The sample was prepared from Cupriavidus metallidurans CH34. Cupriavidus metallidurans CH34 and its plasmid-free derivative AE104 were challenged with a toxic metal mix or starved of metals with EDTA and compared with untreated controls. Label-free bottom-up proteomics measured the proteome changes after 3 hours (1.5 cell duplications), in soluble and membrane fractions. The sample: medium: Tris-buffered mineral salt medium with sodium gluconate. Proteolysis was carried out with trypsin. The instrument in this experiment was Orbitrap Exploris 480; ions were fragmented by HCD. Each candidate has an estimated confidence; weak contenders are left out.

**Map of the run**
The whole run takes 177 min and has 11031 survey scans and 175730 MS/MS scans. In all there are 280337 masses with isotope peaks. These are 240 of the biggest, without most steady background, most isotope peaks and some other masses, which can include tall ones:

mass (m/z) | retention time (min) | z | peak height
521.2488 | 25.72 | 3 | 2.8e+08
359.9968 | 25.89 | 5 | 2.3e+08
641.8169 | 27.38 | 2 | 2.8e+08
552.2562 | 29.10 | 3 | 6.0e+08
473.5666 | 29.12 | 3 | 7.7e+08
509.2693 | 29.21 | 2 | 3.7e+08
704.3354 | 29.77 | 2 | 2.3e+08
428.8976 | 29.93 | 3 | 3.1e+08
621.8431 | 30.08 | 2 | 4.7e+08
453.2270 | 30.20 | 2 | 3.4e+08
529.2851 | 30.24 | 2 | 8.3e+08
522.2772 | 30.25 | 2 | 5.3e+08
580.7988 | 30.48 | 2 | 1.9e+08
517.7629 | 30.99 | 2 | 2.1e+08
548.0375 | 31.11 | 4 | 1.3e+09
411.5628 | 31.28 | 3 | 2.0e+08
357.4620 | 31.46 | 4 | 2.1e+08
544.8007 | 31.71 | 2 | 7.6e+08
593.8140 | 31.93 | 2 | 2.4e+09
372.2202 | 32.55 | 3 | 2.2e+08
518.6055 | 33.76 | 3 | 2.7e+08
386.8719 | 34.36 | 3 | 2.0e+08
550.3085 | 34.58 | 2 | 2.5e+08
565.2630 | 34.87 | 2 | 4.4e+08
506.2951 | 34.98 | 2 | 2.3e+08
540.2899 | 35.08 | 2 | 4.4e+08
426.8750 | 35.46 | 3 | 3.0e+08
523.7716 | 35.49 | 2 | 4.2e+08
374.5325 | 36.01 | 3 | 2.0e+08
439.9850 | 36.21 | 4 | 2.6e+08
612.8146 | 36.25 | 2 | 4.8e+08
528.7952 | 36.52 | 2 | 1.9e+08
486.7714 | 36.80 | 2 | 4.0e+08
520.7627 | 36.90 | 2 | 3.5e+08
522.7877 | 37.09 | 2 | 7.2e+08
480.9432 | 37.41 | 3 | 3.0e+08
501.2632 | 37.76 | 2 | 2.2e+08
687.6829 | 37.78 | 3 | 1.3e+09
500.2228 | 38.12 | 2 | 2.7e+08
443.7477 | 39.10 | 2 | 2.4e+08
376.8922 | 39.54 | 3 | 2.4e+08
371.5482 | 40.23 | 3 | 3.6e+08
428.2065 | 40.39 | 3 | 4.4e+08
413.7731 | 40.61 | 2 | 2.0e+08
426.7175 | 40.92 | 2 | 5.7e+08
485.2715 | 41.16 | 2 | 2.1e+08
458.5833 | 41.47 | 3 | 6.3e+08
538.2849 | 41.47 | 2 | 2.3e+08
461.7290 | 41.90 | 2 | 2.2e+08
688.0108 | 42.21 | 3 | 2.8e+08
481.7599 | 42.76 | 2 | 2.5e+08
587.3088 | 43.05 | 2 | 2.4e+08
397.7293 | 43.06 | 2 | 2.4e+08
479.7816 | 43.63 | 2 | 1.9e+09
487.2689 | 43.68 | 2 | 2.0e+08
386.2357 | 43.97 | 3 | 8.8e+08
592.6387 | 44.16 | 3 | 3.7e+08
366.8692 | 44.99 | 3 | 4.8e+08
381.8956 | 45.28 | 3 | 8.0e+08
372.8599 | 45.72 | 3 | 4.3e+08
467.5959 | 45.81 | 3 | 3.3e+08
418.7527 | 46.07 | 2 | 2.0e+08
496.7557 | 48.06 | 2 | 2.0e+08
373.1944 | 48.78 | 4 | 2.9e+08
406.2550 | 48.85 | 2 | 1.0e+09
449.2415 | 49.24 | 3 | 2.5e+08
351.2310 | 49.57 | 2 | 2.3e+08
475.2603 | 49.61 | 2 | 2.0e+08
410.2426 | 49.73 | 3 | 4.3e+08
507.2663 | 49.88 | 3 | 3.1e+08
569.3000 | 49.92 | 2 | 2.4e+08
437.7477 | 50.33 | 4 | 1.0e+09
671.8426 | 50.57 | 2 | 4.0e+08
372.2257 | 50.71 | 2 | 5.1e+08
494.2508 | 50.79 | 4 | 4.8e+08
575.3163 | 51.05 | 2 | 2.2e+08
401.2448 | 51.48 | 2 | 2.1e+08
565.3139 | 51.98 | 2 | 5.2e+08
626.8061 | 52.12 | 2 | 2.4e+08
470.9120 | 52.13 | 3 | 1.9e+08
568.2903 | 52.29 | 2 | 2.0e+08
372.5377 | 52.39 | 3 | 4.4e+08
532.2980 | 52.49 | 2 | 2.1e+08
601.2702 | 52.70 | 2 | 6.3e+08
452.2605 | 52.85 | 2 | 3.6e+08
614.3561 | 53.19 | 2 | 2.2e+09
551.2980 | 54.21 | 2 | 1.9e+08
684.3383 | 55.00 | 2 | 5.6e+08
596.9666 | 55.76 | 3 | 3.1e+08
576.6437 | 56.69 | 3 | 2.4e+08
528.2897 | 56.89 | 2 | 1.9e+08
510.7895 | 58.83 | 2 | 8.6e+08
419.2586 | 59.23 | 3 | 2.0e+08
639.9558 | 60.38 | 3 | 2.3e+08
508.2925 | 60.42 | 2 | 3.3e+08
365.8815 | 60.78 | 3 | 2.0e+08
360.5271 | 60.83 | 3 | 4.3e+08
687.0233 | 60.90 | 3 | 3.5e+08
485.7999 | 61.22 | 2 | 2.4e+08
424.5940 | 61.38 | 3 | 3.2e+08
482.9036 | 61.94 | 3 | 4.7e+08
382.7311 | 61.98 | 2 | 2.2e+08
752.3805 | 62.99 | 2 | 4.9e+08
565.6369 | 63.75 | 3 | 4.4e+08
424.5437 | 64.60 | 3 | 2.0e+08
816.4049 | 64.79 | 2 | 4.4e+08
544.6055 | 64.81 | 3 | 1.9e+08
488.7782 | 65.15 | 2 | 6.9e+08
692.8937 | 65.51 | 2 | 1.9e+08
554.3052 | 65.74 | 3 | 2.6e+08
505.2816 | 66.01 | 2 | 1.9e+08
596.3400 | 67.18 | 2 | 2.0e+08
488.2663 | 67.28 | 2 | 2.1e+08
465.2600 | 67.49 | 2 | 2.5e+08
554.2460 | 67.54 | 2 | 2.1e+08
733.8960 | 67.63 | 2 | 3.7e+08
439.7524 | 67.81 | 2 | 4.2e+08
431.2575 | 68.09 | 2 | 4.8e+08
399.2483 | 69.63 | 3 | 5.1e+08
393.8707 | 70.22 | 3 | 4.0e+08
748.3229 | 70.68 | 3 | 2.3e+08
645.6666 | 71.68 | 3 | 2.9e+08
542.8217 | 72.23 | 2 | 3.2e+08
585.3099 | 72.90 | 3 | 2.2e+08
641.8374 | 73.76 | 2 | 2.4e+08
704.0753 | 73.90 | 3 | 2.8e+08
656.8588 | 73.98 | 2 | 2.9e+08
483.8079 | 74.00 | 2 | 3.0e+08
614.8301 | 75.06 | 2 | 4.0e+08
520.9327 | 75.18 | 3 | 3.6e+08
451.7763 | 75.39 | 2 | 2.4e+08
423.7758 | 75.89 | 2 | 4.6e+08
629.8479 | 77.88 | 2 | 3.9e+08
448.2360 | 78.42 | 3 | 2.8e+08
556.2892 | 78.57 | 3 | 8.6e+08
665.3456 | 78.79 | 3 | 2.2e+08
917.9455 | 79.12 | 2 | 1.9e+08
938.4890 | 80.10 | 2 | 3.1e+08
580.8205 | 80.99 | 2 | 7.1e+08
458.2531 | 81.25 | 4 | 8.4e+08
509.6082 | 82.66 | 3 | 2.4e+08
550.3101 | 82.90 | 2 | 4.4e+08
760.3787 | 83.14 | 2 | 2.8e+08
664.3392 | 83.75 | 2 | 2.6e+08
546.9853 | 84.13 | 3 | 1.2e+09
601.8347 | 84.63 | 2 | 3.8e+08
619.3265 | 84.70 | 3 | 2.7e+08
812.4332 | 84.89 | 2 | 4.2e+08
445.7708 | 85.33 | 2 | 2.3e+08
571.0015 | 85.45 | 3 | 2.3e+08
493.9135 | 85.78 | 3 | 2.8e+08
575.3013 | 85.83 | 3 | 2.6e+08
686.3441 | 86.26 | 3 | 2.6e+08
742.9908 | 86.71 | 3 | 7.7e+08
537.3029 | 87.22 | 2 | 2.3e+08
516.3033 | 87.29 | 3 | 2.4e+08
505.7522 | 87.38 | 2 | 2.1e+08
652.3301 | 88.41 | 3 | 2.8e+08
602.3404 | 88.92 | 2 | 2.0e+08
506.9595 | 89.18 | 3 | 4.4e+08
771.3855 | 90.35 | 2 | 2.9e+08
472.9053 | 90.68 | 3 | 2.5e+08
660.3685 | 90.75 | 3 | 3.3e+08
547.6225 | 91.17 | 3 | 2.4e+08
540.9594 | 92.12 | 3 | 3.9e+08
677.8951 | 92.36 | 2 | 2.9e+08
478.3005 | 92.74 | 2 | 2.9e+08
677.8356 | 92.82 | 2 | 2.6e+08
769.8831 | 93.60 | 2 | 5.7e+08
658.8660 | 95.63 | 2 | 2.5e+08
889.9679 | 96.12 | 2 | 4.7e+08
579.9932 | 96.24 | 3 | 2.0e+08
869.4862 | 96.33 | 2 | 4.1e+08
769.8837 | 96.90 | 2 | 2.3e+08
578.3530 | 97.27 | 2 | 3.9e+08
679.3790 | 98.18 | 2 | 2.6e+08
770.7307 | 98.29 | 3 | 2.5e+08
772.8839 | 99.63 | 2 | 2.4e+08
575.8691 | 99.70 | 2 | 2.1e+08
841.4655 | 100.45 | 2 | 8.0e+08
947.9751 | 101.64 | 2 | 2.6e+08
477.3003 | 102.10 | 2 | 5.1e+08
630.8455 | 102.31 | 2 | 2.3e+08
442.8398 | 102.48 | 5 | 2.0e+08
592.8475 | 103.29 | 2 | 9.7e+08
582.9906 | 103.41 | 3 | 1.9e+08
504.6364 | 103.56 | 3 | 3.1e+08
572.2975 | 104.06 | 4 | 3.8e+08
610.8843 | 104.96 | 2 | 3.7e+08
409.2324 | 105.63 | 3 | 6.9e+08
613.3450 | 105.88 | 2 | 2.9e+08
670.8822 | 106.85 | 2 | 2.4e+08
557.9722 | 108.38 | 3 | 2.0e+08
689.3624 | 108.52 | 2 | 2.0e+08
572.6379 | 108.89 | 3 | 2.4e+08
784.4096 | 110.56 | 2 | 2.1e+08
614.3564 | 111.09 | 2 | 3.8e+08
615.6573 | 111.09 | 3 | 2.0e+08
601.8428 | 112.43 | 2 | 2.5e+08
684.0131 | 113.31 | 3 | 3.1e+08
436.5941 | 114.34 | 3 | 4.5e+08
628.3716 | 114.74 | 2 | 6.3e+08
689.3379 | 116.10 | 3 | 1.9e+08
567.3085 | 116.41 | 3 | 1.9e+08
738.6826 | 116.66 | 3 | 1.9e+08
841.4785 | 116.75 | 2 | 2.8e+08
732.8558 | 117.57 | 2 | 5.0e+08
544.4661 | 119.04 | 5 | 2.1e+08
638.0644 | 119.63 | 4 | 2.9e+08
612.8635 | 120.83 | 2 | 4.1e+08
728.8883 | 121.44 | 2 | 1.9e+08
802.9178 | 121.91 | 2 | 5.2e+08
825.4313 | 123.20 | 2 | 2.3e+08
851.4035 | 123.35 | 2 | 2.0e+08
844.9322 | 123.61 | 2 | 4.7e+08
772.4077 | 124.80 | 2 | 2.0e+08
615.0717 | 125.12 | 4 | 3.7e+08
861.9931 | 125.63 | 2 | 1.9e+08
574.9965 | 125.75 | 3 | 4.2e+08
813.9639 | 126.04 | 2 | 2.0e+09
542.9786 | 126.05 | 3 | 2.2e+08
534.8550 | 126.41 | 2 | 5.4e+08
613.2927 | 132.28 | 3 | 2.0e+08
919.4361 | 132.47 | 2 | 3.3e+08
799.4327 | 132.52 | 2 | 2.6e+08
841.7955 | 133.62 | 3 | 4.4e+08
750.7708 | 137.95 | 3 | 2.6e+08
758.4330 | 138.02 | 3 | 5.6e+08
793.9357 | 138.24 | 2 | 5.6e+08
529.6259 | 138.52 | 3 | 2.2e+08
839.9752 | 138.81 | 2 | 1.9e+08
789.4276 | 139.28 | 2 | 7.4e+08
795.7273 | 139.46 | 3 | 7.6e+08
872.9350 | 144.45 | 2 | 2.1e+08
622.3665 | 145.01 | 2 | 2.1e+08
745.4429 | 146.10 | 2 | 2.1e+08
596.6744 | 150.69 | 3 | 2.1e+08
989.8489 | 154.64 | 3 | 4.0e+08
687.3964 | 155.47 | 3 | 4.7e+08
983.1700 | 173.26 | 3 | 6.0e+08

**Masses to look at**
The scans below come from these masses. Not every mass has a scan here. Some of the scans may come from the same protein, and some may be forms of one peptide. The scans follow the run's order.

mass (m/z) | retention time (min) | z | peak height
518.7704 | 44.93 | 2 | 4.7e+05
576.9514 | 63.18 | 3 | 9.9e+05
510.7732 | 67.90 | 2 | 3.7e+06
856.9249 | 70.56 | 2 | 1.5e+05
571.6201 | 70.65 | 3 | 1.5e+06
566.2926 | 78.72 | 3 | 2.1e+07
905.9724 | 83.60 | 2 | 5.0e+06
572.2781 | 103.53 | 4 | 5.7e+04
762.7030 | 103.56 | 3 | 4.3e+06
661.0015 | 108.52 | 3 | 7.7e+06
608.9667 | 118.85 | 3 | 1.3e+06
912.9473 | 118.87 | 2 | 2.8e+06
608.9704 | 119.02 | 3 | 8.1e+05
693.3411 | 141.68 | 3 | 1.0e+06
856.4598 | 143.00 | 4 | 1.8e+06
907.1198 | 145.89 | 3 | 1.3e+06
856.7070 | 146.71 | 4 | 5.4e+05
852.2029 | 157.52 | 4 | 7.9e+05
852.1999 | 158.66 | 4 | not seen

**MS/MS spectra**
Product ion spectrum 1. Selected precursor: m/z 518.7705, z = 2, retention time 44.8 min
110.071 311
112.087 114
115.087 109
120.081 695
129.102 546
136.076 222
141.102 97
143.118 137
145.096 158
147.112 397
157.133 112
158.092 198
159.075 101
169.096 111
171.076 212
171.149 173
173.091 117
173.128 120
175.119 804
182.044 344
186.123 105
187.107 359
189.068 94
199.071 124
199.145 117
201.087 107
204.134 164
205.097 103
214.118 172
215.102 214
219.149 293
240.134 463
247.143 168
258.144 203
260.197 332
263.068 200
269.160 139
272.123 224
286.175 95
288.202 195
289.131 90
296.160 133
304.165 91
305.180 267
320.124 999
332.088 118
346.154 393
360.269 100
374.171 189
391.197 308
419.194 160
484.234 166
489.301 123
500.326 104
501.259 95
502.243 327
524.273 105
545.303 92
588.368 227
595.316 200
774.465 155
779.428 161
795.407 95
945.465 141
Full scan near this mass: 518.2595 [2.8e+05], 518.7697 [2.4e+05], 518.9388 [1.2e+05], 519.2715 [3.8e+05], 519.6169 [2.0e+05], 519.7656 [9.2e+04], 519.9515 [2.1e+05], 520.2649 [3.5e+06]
Annotation:
129.102  y1-H2O
147.112  y1
187.107  y2-NH3
305.180  y3
588.368  y6
263.068  b2
484.234  b5-CH4SO
204.134  y2
774.465  y8
199.071  b2-CH4SO
489.301  y5
332.088  b3-H2O
186.123  y2-H2O
286.175  y6-NH3^2
Sequences that fit:
  DM[+15.9949]SVVALTGK, probability 0.99

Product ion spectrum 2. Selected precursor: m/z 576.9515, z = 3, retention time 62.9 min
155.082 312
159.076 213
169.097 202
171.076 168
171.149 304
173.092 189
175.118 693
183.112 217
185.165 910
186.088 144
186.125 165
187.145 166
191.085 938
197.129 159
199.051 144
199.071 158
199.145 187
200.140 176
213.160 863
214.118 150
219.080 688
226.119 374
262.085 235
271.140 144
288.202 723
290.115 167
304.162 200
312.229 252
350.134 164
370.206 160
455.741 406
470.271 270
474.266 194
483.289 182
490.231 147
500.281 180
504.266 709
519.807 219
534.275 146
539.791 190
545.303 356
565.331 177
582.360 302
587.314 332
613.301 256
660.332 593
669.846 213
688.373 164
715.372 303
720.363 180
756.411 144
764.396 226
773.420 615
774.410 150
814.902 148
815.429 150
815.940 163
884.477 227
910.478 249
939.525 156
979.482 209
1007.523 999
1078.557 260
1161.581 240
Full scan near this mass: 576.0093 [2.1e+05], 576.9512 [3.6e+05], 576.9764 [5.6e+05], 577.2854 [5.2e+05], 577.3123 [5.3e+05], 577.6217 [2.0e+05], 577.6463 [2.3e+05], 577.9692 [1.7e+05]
Annotation:
1007.523  y9
191.085  a2
504.266  y9^2
175.118  y1
219.080  b2
773.420  y7
660.332  y6
455.741  y8^2
226.119  b3-CH4SO
545.303  y5
155.082  b2-CH4SO
1078.557  y10
613.301  y11^2
910.478  y8
669.846  y12^2
169.097  internal AP
304.162  y2
474.266  y4
539.791  y10^2
173.092  internal AT
720.363  y13^2
290.115  b3
688.373  y13-CH4SO^2
Sequences that fit:
  M[+15.9949]AATLM[+15.9949]APHIDAAVER, probability 0.99

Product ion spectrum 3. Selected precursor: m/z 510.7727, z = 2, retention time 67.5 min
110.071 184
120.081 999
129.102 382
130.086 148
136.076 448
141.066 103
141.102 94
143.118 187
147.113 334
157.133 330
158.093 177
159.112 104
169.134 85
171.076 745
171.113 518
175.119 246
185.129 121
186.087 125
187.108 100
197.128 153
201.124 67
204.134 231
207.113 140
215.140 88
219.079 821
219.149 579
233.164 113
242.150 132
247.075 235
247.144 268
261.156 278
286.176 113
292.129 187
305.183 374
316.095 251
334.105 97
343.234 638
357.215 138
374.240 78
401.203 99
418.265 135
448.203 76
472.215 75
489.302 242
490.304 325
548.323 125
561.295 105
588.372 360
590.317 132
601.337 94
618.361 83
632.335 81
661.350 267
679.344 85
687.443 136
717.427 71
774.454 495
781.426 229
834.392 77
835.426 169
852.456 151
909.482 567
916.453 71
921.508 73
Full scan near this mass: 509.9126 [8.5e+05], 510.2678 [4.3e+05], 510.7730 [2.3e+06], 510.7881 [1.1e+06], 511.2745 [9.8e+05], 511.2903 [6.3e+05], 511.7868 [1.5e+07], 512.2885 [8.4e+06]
Relative to scan 1, this peptide measures about 16.00 Da lighter. The peaks in common include that scan's y1, y2, y3, y5 and y6. Shifted by that mass: scan 1's b2 to 247.075.
Annotation:
219.079  a2
129.102  y1-H2O
305.183  y3
588.372  y6
147.113  y1
316.095  b3-H2O
489.302  y5
247.075  b2
204.134  y2
130.086  y1-NH3
357.215  internal SVVA
687.443  y7
418.265  y4
286.176  y6-NH3^2
187.108  y2-NH3
334.105  b3
Sequences that fit:
  DMSVVALTGK, probability 0.99
Probable co-eluting peptide: VFLASEINK (2+, m/z 510.79): b2 247.144, y2 261.156, y3 374.240, y5 590.317, y6 661.350, y8 921.508

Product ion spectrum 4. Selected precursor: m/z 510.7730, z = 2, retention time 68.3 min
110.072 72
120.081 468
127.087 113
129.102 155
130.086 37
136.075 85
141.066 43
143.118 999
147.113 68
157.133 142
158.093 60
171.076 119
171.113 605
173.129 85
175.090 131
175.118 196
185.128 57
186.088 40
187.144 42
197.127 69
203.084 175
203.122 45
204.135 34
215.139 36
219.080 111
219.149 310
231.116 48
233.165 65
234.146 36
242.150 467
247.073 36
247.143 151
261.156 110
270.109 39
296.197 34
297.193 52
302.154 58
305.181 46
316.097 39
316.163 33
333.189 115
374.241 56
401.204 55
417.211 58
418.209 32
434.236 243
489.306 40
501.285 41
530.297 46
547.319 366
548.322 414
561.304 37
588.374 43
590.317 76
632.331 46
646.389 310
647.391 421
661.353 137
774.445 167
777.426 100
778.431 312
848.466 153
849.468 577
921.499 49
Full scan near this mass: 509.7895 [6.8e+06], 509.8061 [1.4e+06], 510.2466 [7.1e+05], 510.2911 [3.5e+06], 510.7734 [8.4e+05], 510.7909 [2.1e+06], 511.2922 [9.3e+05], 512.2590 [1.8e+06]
The same precursor as scan 3. Shared peaks include scan 3's b2, y1, y2, y3, y5 and y6.
Annotation:
129.102  y1-H2O
219.080  a2
147.113  y1
305.181  y3
588.374  y6
489.306  y5
316.097  b3-H2O
130.086  y1-NH3
247.073  b2
204.135  y2
Sequences that fit:
  DMSVVALTGK, probability 0.90
Probable co-eluting peptide: GIAMVLTGTR (2+, m/z 509.79): b2 171.113, y1 175.118, b3 242.150, y3 333.189, y4 434.236, y5 547.319, y6 646.389, y7 777.426, y8 848.466

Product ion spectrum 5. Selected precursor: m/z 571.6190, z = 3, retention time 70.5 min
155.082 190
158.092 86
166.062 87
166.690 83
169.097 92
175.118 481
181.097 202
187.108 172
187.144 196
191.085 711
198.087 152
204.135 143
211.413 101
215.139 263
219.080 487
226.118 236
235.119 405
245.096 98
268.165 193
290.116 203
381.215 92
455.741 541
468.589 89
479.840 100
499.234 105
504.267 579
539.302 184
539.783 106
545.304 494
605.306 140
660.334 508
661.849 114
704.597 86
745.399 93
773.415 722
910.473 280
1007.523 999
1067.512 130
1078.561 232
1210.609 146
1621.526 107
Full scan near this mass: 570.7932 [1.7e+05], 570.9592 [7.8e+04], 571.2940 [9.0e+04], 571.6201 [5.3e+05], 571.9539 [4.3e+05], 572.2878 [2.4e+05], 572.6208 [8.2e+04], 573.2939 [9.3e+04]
Relative to scan 2, the neutral mass is about 16.00 Da lighter. The peaks in common include that scan's y6, y7, y8, y8^2, y9, y9^2, y10 and y10^2. Shifted by that mass, divided by the ion's charge: scan 2's y11^2 to 605.306, y12^2 to 661.849.
Annotation:
1007.523  y9
773.415  y7
191.085  a2
504.267  y9^2
455.741  y8^2
660.334  y6
545.304  y5
219.080  b2
175.118  y1
235.119  internal PH
910.473  y8
215.139  internal TL
226.118  b3-CH4SO
1078.561  y10
290.116  b3
187.144  internal TL-CO
155.082  b2-CH4SO
605.306  y11^2
661.849  y12^2
539.783  y10^2
169.097  internal AP
158.092  y1-NH3
Sequences that fit:
  M[+15.9949]AATLMAPHIDAAVER, probability 0.99

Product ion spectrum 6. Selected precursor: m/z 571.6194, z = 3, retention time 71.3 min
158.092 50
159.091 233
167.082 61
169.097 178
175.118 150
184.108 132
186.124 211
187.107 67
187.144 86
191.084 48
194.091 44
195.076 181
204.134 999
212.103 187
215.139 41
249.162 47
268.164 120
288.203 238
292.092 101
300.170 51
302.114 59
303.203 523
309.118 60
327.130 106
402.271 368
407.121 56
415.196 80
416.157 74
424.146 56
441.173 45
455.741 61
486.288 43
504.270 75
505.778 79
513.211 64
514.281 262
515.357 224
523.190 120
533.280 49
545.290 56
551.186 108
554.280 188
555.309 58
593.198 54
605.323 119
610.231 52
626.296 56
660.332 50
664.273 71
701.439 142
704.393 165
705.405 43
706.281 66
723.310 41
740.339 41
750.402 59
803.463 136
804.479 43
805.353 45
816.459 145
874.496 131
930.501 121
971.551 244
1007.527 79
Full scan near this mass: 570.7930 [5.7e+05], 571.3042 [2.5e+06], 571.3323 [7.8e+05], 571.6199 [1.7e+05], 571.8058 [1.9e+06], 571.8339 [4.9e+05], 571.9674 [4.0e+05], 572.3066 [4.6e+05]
Same precursor as scan 5. A modification may sit on another residue here, which would move the fragments between the two sites. Recurring here: that scan's y1, y6, y8^2, y9 and y9^2.
Annotation:
175.118  y1
1007.527  y9
504.270  y9^2
455.741  y8^2
660.332  y6
158.092  y1-NH3
Sequences that fit:
  MAATLM[+15.9949]APHIDAAVER, probability 0.75
  M[+15.9949]AATLMAPHIDAAVER, probability 0.15
Localization is not certain.

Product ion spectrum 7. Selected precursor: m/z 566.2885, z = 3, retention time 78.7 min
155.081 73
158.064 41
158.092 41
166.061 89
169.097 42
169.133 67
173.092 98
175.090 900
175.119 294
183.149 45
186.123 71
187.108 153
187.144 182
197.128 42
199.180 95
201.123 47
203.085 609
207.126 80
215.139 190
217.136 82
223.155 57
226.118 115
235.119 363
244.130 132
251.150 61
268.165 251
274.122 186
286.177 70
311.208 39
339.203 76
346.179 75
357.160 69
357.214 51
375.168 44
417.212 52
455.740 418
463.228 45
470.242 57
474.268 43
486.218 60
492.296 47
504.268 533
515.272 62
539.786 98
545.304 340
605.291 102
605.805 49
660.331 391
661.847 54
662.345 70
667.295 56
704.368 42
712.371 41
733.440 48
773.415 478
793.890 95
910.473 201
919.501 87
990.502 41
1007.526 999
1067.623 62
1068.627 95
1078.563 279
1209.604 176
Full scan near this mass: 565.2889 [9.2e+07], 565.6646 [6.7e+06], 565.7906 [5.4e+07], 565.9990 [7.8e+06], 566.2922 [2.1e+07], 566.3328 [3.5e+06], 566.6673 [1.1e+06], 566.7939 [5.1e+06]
Compared with scan 5, the neutral mass is about 15.99 Da lighter. The peaks in common include that scan's y7, y8, y8^2, y9, y9^2, y10, y10^2 and y12^2. Shifted by that mass: scan 5's b2 to 203.085, b3 to 274.122.
Annotation:
1007.526  y9
175.090  a2
203.085  b2
504.268  y9^2
773.415  y7
455.740  y8^2
660.331  y6
235.119  internal PH
545.304  y5
175.119  y1
1078.563  y10
268.165  internal ATL-H2O
910.473  y8
215.139  internal TL
274.122  b3
187.144  internal TL-CO
1209.604  y11
244.130  internal AAT
226.118  internal AAT-H2O
539.786  y10^2
173.092  internal AT
207.126  internal PH-CO
346.179  internal TLM
155.081  internal AT-H2O
286.177  internal ATL
662.345  y12^2 isotope
357.160  b4-H2O
251.150  internal HI
470.242  b5-H2O
223.155  internal HI-CO
661.847  y12^2
357.214  internal AATL
463.228  internal PHID
375.168  b4
474.268  y4
169.097  internal AP
197.128  internal TL-H2O
712.371  y13^2
990.502  y9-NH3
158.092  y1-NH3
Sequences that fit:
  MAATLMAPHIDAAVER, probability 0.99

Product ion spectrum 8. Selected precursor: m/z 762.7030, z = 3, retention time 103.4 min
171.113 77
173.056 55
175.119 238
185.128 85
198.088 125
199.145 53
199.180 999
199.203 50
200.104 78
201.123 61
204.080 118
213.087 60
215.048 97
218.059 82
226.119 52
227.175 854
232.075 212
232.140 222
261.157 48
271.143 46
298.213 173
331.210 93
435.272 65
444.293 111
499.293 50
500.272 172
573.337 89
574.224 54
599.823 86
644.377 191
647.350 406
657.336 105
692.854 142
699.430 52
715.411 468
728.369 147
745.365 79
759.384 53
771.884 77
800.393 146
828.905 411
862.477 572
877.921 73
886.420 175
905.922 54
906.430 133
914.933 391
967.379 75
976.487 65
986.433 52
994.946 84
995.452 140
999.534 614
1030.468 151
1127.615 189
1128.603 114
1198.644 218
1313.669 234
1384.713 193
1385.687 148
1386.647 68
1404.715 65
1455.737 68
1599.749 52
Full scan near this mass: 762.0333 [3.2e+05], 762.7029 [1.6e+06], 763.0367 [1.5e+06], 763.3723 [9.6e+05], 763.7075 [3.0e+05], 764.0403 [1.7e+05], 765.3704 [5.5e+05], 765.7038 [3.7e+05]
Annotation:
199.180  a2
227.175  b2
999.534  y9
862.477  y8
715.411  y7
828.905  y17^2
914.933  y19^2
175.119  y1
1313.669  y12
232.140  y2
1198.644  y11
232.075  internal AC[+57.0215]
1384.713  y13
644.377  y6
1127.615  y10
886.420  y18^2
298.213  b3
500.272  y9^2
1030.468  y21^2
728.369  y14^2
800.393  y16^2
692.854  y13^2
995.452  y20^2 isotope
906.430  y19-NH3^2
204.080  internal AC[+57.0215]-CO
444.293  y4
657.336  y12^2
331.210  y3
573.337  y5
599.823  y11^2
185.128  internal LA
994.946  y20^2
218.059  internal C[+57.0215]G
200.104  internal AQ
771.884  y15^2
877.921  y18-NH3^2
1455.737  y14
173.056  internal GN[+0.9840]
905.922  y19-H2O^2
986.433  y20-NH3^2
Sequences that fit:
  ILAC[+57.0215]GN[+0.9840]GGSAADAQHFAAELVGR, probability 0.99

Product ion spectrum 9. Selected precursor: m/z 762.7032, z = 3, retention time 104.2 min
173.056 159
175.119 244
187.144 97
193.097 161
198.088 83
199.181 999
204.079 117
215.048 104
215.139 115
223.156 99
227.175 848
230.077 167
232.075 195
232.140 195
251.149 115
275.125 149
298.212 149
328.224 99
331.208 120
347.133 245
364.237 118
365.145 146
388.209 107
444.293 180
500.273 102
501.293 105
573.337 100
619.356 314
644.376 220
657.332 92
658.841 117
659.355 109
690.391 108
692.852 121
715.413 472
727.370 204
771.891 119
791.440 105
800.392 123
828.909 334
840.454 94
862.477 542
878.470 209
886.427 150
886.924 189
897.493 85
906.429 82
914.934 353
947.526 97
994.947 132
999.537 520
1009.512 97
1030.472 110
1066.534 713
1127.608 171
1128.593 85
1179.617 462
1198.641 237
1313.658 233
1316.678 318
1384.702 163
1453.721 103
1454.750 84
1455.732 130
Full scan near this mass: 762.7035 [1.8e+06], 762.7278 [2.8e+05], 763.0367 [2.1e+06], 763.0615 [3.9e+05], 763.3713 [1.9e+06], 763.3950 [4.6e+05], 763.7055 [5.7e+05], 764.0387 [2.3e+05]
The same precursor as scan 8. Shared peaks include scan 8's y14, y15^2, y16^2, y17^2, y18^2, y19^2, y20^2 and y21^2.
Annotation:
199.181  a2
227.175  b2
862.477  y8
999.537  y9
715.413  y7
914.934  y19^2
828.909  y17^2
175.119  y1
1198.641  y11
1313.658  y12
644.376  y6
232.140  y2
232.075  internal AC[+57.0215]
886.924  y18^2 isotope
444.293  y4
1127.608  y10
230.077  internal GN[+0.9840]G
1384.702  y13
173.056  internal GN[+0.9840]
886.427  y18^2
298.212  b3
994.947  y20^2
1455.732  y14
800.392  y16^2
692.852  y13^2
331.208  y3
771.891  y15^2
204.079  internal AC[+57.0215]-CO
1030.472  y21^2
500.273  y9^2
573.337  y5
657.332  y12^2
906.429  y19-NH3^2
Sequences that fit:
  ILAC[+57.0215]GN[+0.9840]GGSAADAQHFAAELVGR, probability 0.99

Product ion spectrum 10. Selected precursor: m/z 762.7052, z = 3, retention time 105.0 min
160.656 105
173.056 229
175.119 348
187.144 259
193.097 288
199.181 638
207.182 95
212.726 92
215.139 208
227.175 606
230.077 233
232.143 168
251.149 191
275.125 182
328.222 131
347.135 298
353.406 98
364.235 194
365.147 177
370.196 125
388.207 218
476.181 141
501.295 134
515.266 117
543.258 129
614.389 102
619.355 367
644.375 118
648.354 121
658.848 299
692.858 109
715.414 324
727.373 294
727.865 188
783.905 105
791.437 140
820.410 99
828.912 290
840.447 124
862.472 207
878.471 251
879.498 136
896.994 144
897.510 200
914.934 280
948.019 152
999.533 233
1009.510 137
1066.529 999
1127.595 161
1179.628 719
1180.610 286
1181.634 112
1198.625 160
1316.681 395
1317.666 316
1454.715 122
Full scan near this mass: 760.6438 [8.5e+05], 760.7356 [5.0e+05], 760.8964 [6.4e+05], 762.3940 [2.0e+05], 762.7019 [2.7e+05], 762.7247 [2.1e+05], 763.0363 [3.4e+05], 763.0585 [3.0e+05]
Same precursor as scan 9. Shared peaks include that scan's y7, y8, y9, y10, y11, y13^2, y17^2 and y19^2.
Annotation:
199.181  a2
227.175  b2
175.119  y1
715.414  y7
828.912  y17^2
1180.610  y11-H2O
914.934  y19^2
230.077  internal GN[+0.9840]G
999.533  y9
862.472  y8
232.143  y2
1127.595  y10
1198.625  y11
644.375  y6
515.266  b5
692.858  y13^2
820.410  y17-NH3^2
Sequences that fit:
  ILAC[+57.0215]GN[+0.9840]GGSAADAQHFAAELVGR, probability 0.90

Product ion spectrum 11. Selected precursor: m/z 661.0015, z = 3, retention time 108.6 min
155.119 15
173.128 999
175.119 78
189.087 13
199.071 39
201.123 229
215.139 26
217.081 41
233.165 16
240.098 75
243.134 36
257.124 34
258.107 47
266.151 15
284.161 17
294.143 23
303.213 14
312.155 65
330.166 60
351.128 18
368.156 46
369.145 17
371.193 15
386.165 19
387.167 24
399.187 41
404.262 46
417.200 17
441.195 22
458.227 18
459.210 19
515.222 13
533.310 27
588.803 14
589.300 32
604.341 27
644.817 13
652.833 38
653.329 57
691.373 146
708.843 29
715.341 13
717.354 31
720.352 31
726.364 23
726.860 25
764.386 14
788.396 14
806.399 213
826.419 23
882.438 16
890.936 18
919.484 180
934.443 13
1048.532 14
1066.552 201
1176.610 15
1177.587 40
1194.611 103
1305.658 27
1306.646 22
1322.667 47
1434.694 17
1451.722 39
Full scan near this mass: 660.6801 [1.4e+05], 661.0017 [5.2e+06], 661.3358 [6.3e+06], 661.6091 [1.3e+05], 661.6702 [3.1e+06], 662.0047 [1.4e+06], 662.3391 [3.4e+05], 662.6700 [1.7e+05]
Annotation:
173.128  a2
201.123  b2
806.399  y7
1066.552  y9
919.484  y8
691.373  y6
1194.611  y10
175.119  y1
240.098  internal EQ-H2O
312.155  b3-H2O
330.166  b3
653.329  y11-NH3^2
1322.667  y11
258.107  internal EQ
404.262  y3
368.156  internal EQQ-H2O
217.081  internal ES
399.187  b4-H2O
1177.587  y10-NH3
1451.722  y12
199.071  internal ES-H2O
652.833  y11-H2O^2
243.134  internal IE
257.124  internal QQ
589.300  y10-NH3^2
717.354  y12-H2O^2
533.310  y4
604.341  y5
215.139  internal IE-CO
726.860  y12^2 isotope
726.364  y12^2
826.419  y14^2
386.165  internal EQQ
459.210  internal ESIE
890.936  y15^2
458.227  internal SIEQ
417.200  b4
1434.694  y12-NH3
371.193  internal IEQ
1176.610  y10-H2O
1048.532  y9-H2O
588.803  y10-H2O^2
303.213  y2
788.396  y7-H2O
189.087  internal ES-CO
Sequences that fit:
  SIESIEQQFLDSAETKR, probability 0.99

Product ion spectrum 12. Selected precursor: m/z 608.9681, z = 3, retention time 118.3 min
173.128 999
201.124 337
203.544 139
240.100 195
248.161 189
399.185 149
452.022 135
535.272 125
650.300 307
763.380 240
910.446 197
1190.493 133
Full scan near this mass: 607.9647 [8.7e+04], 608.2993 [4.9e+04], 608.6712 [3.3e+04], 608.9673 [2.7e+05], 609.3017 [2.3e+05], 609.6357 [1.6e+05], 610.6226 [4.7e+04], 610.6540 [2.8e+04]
Against scan 11, this peptide measures about 156.10 Da lighter. Recurring here: that scan's b2. Moved by the same mass: that scan's y3 to 248.161 (y2 here), y6 to 535.272 (y5 here), y7 to 650.300 (y6 here), y8 to 763.380 (y7 here), y9 to 910.446 (y8 here).
Annotation:
173.128  a2
201.124  b2
650.300  y6
763.380  y7
910.446  y8
248.161  y2
399.185  b4-H2O
535.272  y5
Sequences that fit:
  SIESIEQQFLDSAETK, probability 0.90

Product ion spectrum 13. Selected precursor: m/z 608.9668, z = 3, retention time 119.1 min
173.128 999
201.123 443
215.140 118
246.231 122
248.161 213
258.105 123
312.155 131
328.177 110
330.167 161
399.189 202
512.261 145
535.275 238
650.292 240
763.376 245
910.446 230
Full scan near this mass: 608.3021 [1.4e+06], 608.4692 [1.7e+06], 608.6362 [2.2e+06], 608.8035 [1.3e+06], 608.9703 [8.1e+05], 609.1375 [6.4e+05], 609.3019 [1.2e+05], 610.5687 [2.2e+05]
Same precursor as scan 12. Shared peaks include that scan's b2, y2, y5, y6, y7 and y8.
Annotation:
173.128  a2
201.123  b2
763.376  y7
650.292  y6
535.275  y5
910.446  y8
248.161  y2
399.189  b4-H2O
330.167  b3
312.155  b3-H2O
Sequences that fit:
  SIESIEQQFLDSAETK, probability 0.90

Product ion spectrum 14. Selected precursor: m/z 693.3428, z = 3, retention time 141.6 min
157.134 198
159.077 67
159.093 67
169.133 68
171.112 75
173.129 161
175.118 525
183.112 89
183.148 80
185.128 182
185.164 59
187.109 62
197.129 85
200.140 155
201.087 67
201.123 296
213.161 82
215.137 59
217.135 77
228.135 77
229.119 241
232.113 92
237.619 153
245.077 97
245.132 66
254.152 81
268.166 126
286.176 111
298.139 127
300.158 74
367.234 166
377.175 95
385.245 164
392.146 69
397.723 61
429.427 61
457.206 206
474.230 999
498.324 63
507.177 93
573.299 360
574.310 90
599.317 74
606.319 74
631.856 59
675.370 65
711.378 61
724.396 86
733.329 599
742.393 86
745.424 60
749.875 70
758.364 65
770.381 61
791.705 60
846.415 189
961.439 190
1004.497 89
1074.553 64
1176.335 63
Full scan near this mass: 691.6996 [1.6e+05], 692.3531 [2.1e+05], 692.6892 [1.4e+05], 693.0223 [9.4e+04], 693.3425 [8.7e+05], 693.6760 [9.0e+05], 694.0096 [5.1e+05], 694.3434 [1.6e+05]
Annotation:
474.230  y4
733.329  y6
175.118  y1
573.299  y5
201.123  internal TV
229.119  internal LD
457.206  y4-NH3
157.134  a2
961.439  y8
846.415  y7
185.128  b2
367.234  b4-H2O
385.245  b4
173.129  internal TV-CO
237.619  y4^2
268.166  b3-H2O
286.176  b3
245.077  internal DE
377.175  y3
1004.497  b9
183.112  internal TV-H2O
742.393  b7
197.129  internal VP
213.161  internal VL
392.146  internal DEF
169.133  internal VP-CO
498.324  b5
185.164  internal VL-CO
Sequences that fit:
  IATVLDEFDIDLC[+57.0215]VPSDR, probability 0.99

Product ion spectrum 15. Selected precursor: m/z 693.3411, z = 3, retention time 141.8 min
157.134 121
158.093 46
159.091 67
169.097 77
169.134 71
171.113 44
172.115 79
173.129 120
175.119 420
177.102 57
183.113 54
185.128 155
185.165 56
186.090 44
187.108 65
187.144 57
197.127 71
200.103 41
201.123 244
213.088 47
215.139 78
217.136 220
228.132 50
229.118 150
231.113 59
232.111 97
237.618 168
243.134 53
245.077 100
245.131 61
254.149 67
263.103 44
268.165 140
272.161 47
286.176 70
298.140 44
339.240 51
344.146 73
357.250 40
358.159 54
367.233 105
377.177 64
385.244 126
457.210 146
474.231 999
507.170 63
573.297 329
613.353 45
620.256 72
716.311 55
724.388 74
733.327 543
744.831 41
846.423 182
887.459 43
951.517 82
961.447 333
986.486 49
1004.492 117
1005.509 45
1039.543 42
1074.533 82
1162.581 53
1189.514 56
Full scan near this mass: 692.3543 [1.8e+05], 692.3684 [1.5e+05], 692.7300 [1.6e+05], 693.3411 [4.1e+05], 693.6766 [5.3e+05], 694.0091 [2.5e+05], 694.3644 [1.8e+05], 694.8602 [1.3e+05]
Same precursor as scan 14 and at about the same time. The peaks in common include that scan's y1, y3, y4, y4^2, y5, y6, y7 and y8.
Annotation:
474.231  y4
733.327  y6
175.119  y1
961.447  y8
573.297  y5
201.123  internal TV
846.423  y7
237.618  y4^2
185.128  b2
229.118  internal LD
457.210  y4-NH3
268.165  b3-H2O
385.244  b4
157.134  a2
173.129  internal TV-CO
1004.492  b9
367.233  b4-H2O
245.077  internal DE
1074.533  y9
724.388  b7-H2O
344.146  internal DID
169.134  internal VP-CO
197.127  internal VP
286.176  b3
254.149  internal ATV-H2O
377.177  y3
507.170  internal DEFD
716.311  y6-NH3
358.159  y6-H2O^2
183.113  internal TV-H2O
986.486  b9-H2O
272.161  internal ATV
158.093  y1-NH3
613.353  b6
263.103  internal FD
357.250  a4
Sequences that fit:
  IATVLDEFDIDLC[+57.0215]VPSDR, probability 0.99

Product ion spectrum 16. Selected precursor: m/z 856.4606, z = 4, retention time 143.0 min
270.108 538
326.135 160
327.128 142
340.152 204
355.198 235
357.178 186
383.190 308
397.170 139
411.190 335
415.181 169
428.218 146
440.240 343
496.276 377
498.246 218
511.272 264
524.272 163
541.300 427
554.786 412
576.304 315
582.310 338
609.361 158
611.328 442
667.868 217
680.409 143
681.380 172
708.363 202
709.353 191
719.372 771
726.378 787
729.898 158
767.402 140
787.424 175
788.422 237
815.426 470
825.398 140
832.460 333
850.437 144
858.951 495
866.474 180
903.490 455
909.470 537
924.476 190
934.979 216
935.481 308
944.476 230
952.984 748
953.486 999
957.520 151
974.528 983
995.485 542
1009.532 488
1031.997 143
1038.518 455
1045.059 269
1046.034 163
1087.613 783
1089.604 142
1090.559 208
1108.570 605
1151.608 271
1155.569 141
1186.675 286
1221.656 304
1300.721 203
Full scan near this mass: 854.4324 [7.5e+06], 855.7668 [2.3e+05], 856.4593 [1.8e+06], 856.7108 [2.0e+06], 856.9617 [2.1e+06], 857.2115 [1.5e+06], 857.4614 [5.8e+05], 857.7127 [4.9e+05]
Annotation:
953.486  y19^2 isotope
974.528  y9
726.378  b7
1087.613  y10
719.372  y6
952.984  y19^2
1108.570  b11
995.485  b10
270.108  internal PGD
909.470  y18^2
858.951  y17^2
1009.532  y20^2
815.426  y16^2
903.490  y8
541.300  b5
496.276  internal PGDIL
440.240  y3
582.310  y5
411.190  b4-NH3
832.460  y7
383.190  internal PGDI
1221.656  b12
1186.675  y11
1045.059  y21^2
511.272  y4
944.476  y19-NH3^2
1090.559  b11-H2O
340.152  b3-NH3
1300.721  y12
708.363  b7-H2O
709.353  b7-NH3
357.178  b3
524.272  b5-NH3
609.361  internal PGDILL
729.898  y14^2
957.520  y9-NH3
428.218  b4
850.437  y17-NH3^2
Sequences that fit:
  QVEALGQPGDILLALSTSGNSANVIAAIHAAHQR, probability 0.99

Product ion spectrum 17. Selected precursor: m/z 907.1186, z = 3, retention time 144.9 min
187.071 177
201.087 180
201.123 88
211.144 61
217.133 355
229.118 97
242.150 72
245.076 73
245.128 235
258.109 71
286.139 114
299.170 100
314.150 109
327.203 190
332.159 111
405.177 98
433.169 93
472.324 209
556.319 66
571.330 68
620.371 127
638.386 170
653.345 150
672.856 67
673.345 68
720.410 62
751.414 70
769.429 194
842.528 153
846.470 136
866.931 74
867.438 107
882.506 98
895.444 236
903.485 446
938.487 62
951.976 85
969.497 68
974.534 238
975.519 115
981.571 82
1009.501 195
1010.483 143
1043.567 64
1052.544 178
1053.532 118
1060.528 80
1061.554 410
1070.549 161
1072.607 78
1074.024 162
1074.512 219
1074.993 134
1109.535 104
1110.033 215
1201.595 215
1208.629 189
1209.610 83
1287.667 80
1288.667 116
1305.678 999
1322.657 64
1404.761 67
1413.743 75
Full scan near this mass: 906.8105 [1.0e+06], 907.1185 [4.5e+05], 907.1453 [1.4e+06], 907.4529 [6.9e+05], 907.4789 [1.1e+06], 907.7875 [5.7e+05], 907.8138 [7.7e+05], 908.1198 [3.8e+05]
Annotation:
895.444  b15^2
1110.033  b19^2 isotope
1009.501  b17^2
201.087  y2-H2O
1074.024  b18^2
867.438  b14^2 isotope
1109.535  b19^2
951.976  b16^2
866.931  b14^2
242.150  b2
258.109  y3-H2O
969.497  y10-H2O
672.856  b11^2
720.410  b6
Sequences that fit:
  IQEVHLLTLHC[+57.0215]LC[+57.0215]DGIDEALLGEA, probability 0.90

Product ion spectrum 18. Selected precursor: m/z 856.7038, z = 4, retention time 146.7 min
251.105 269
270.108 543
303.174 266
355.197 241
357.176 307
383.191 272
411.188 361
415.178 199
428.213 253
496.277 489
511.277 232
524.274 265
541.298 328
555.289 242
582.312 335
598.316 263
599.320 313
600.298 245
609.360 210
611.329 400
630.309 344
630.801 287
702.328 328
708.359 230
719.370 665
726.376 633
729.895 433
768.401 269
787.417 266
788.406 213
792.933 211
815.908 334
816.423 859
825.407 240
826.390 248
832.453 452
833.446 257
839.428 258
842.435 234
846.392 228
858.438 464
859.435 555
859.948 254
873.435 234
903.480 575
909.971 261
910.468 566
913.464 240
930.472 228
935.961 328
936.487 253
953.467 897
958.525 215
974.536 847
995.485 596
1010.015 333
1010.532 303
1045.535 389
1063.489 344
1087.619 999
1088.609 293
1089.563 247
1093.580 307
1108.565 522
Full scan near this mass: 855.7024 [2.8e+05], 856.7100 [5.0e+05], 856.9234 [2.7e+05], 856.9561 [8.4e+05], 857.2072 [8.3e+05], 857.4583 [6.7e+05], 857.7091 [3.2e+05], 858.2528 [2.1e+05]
Relative to scan 16, the neutral mass is about 0.97 Da heavier. Recurring here: scan 16's y4, y5, y6, y7, y8, y9, y10 and y14^2. Moved by the same mass, divided by the ion's charge: that scan's y16^2 to 815.908, y17^2 to 859.435, y18^2 to 909.971, y19^2 to 953.467, y20^2 to 1010.015.
Annotation:
1087.619  y10
953.467  y19^2
974.536  y9
719.370  y6
726.376  b7
995.485  b10
903.480  y8
910.468  y18^2 isotope
859.435  y17^2
270.108  internal PGD
1108.565  b11
496.277  internal PGDIL
832.453  y7
729.895  y14^2
1045.535  y21^2
411.188  b4-NH3
582.312  y5
815.908  y16^2
1010.015  y20^2
541.298  b5
357.176  b3
1093.580  y22-NH3^2
383.191  internal PGDI
303.174  y2
787.417  y15^2
524.274  b5-NH3
598.316  b6
909.971  y18^2
428.213  b4
511.277  y4
708.359  b7-H2O
609.360  internal PGDILL
Sequences that fit:
  QVEALGQPGDILLALSTSGN[+0.9840]SANVIAAIHAAHQR, probability 0.90
  QVEALGQPGDILLALSTSGNSAN[+0.9840]VIAAIHAAHQR, probability 0.05
Localization is not certain.

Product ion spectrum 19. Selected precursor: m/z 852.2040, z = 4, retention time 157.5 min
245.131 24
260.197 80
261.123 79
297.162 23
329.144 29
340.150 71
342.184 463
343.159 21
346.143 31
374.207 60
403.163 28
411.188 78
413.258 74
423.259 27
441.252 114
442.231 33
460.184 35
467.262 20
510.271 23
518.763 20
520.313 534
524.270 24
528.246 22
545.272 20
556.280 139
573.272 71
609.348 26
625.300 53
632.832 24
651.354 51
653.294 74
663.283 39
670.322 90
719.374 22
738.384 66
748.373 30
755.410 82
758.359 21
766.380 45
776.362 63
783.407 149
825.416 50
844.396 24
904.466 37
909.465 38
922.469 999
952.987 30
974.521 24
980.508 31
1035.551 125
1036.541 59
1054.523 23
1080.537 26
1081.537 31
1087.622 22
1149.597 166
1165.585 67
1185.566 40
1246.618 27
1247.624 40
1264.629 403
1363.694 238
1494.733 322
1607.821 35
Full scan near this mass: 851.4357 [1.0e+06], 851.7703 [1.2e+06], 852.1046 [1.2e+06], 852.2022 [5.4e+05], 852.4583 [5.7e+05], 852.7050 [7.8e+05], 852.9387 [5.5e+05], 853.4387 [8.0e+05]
Against scan 16, this peptide measures about 17.03 Da lighter. The peaks in common include that scan's y6, y9, y10, y18^2 and y19^2. Moved by the same mass: that scan's b3 to 340.150, b4 to 411.188, b5 to 524.270.
Annotation:
1149.597  y23-NH3^2
411.188  b4
340.150  b3
1036.541  y21-NH3^2
909.465  y18^2
1607.821  b33-NH3^2
952.987  y19^2
524.270  b5
974.521  y9
719.374  y6
1087.622  y10
Sequences that fit:
  [-17.0265]-QVEALGQPGDILLALSTSGNSANVIAAIHAAHQR, probability 0.60

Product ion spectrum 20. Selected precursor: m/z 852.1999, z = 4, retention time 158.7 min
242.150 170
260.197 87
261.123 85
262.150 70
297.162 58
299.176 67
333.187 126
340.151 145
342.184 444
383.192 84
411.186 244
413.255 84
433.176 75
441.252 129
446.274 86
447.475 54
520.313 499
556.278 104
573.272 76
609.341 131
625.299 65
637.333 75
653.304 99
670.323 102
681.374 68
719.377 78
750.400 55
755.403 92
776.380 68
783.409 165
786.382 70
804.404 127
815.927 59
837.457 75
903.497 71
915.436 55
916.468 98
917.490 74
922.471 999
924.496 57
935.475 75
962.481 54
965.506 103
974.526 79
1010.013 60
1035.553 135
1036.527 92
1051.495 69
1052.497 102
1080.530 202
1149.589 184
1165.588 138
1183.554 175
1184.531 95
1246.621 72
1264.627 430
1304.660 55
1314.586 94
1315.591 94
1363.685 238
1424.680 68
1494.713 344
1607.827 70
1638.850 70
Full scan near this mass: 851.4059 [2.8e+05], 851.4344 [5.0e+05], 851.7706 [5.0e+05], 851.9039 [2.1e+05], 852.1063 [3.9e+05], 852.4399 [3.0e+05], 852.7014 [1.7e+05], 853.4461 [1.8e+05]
Against scan 16, the neutral mass is about 17.04 Da lighter. The peaks in common include scan 16's y6, y8 and y9. Moved by the same mass: that scan's b4 to 411.186.
Annotation:
411.186  b4
340.151  b3
1036.527  y21-NH3^2
383.192  a4
974.526  y9
719.377  y6
903.497  y8
1607.827  b33-NH3^2
1638.850  y33-H2O^2
Sequences that fit:
  [-17.0265]-QVEALGQPGDILLALSTSGNSANVIAAIHAAHQR, probability 0.60
Probable co-eluting peptide: AM[+15.9949]GLDSVLIITDNLDENLYLASR (3+, m/z 851.44): y2 262.150, y3 333.187, y4 446.274, y8 965.506, y9 1080.530

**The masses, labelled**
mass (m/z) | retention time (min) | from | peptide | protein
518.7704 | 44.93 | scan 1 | DM[+15.9949]SVVALTGK | yraO
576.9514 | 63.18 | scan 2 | M[+15.9949]AATLM[+15.9949]APHIDAAVER | yraO
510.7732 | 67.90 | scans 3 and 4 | DMSVVALTGK | yraO
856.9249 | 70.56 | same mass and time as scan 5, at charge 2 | M[+15.9949]AATLMAPHIDAAVER | yraO
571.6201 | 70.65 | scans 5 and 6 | M[+15.9949]AATLMAPHIDAAVER | yraO
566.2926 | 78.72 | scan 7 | MAATLMAPHIDAAVER | yraO
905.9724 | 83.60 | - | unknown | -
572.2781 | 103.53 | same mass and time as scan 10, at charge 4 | ILAC[+57.0215]GN[+0.9840]GGSAADAQHFAAELVGR | yraO
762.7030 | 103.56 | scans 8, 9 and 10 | ILAC[+57.0215]GN[+0.9840]GGSAADAQHFAAELVGR | yraO
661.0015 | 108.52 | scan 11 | SIESIEQQFLDSAETKR | yraO
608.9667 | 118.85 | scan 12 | SIESIEQQFLDSAETK | yraO
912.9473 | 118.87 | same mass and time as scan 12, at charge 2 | SIESIEQQFLDSAETK | yraO
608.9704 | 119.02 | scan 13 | SIESIEQQFLDSAETK | yraO
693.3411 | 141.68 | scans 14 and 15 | IATVLDEFDIDLC[+57.0215]VPSDR | yraO
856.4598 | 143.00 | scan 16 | QVEALGQPGDILLALSTSGNSANVIAAIHAAHQR | yraO
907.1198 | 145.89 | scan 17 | IQEVHLLTLHC[+57.0215]LC[+57.0215]DGIDEALLGEA | yraO
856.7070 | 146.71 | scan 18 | QVEALGQPGDILLALSTSGN[+0.9840]SANVIAAIHAAHQR (site uncertain) | yraO
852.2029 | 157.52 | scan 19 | [-17.0265]-QVEALGQPGDILLALSTSGNSANVIAAIHAAHQR (uncertain) | yraO, if the peptide is right
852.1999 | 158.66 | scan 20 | [-17.0265]-QVEALGQPGDILLALSTSGNSANVIAAIHAAHQR (uncertain) | yraO, if the peptide is right

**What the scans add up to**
- Scans 1, 2, 3, 4, 5, 6, 7, 8, 9, 10, 11, 12, 13, 14, 15, 16, 17 and 18: 8 peptides of Phosphoheptose isomerase (yraO, Q1LHS5). These scans cover residues 2-34, 45-67, 103-146, 151-168 and 172-195 of its 195 residues. Scans 19 and 20 may belong here too.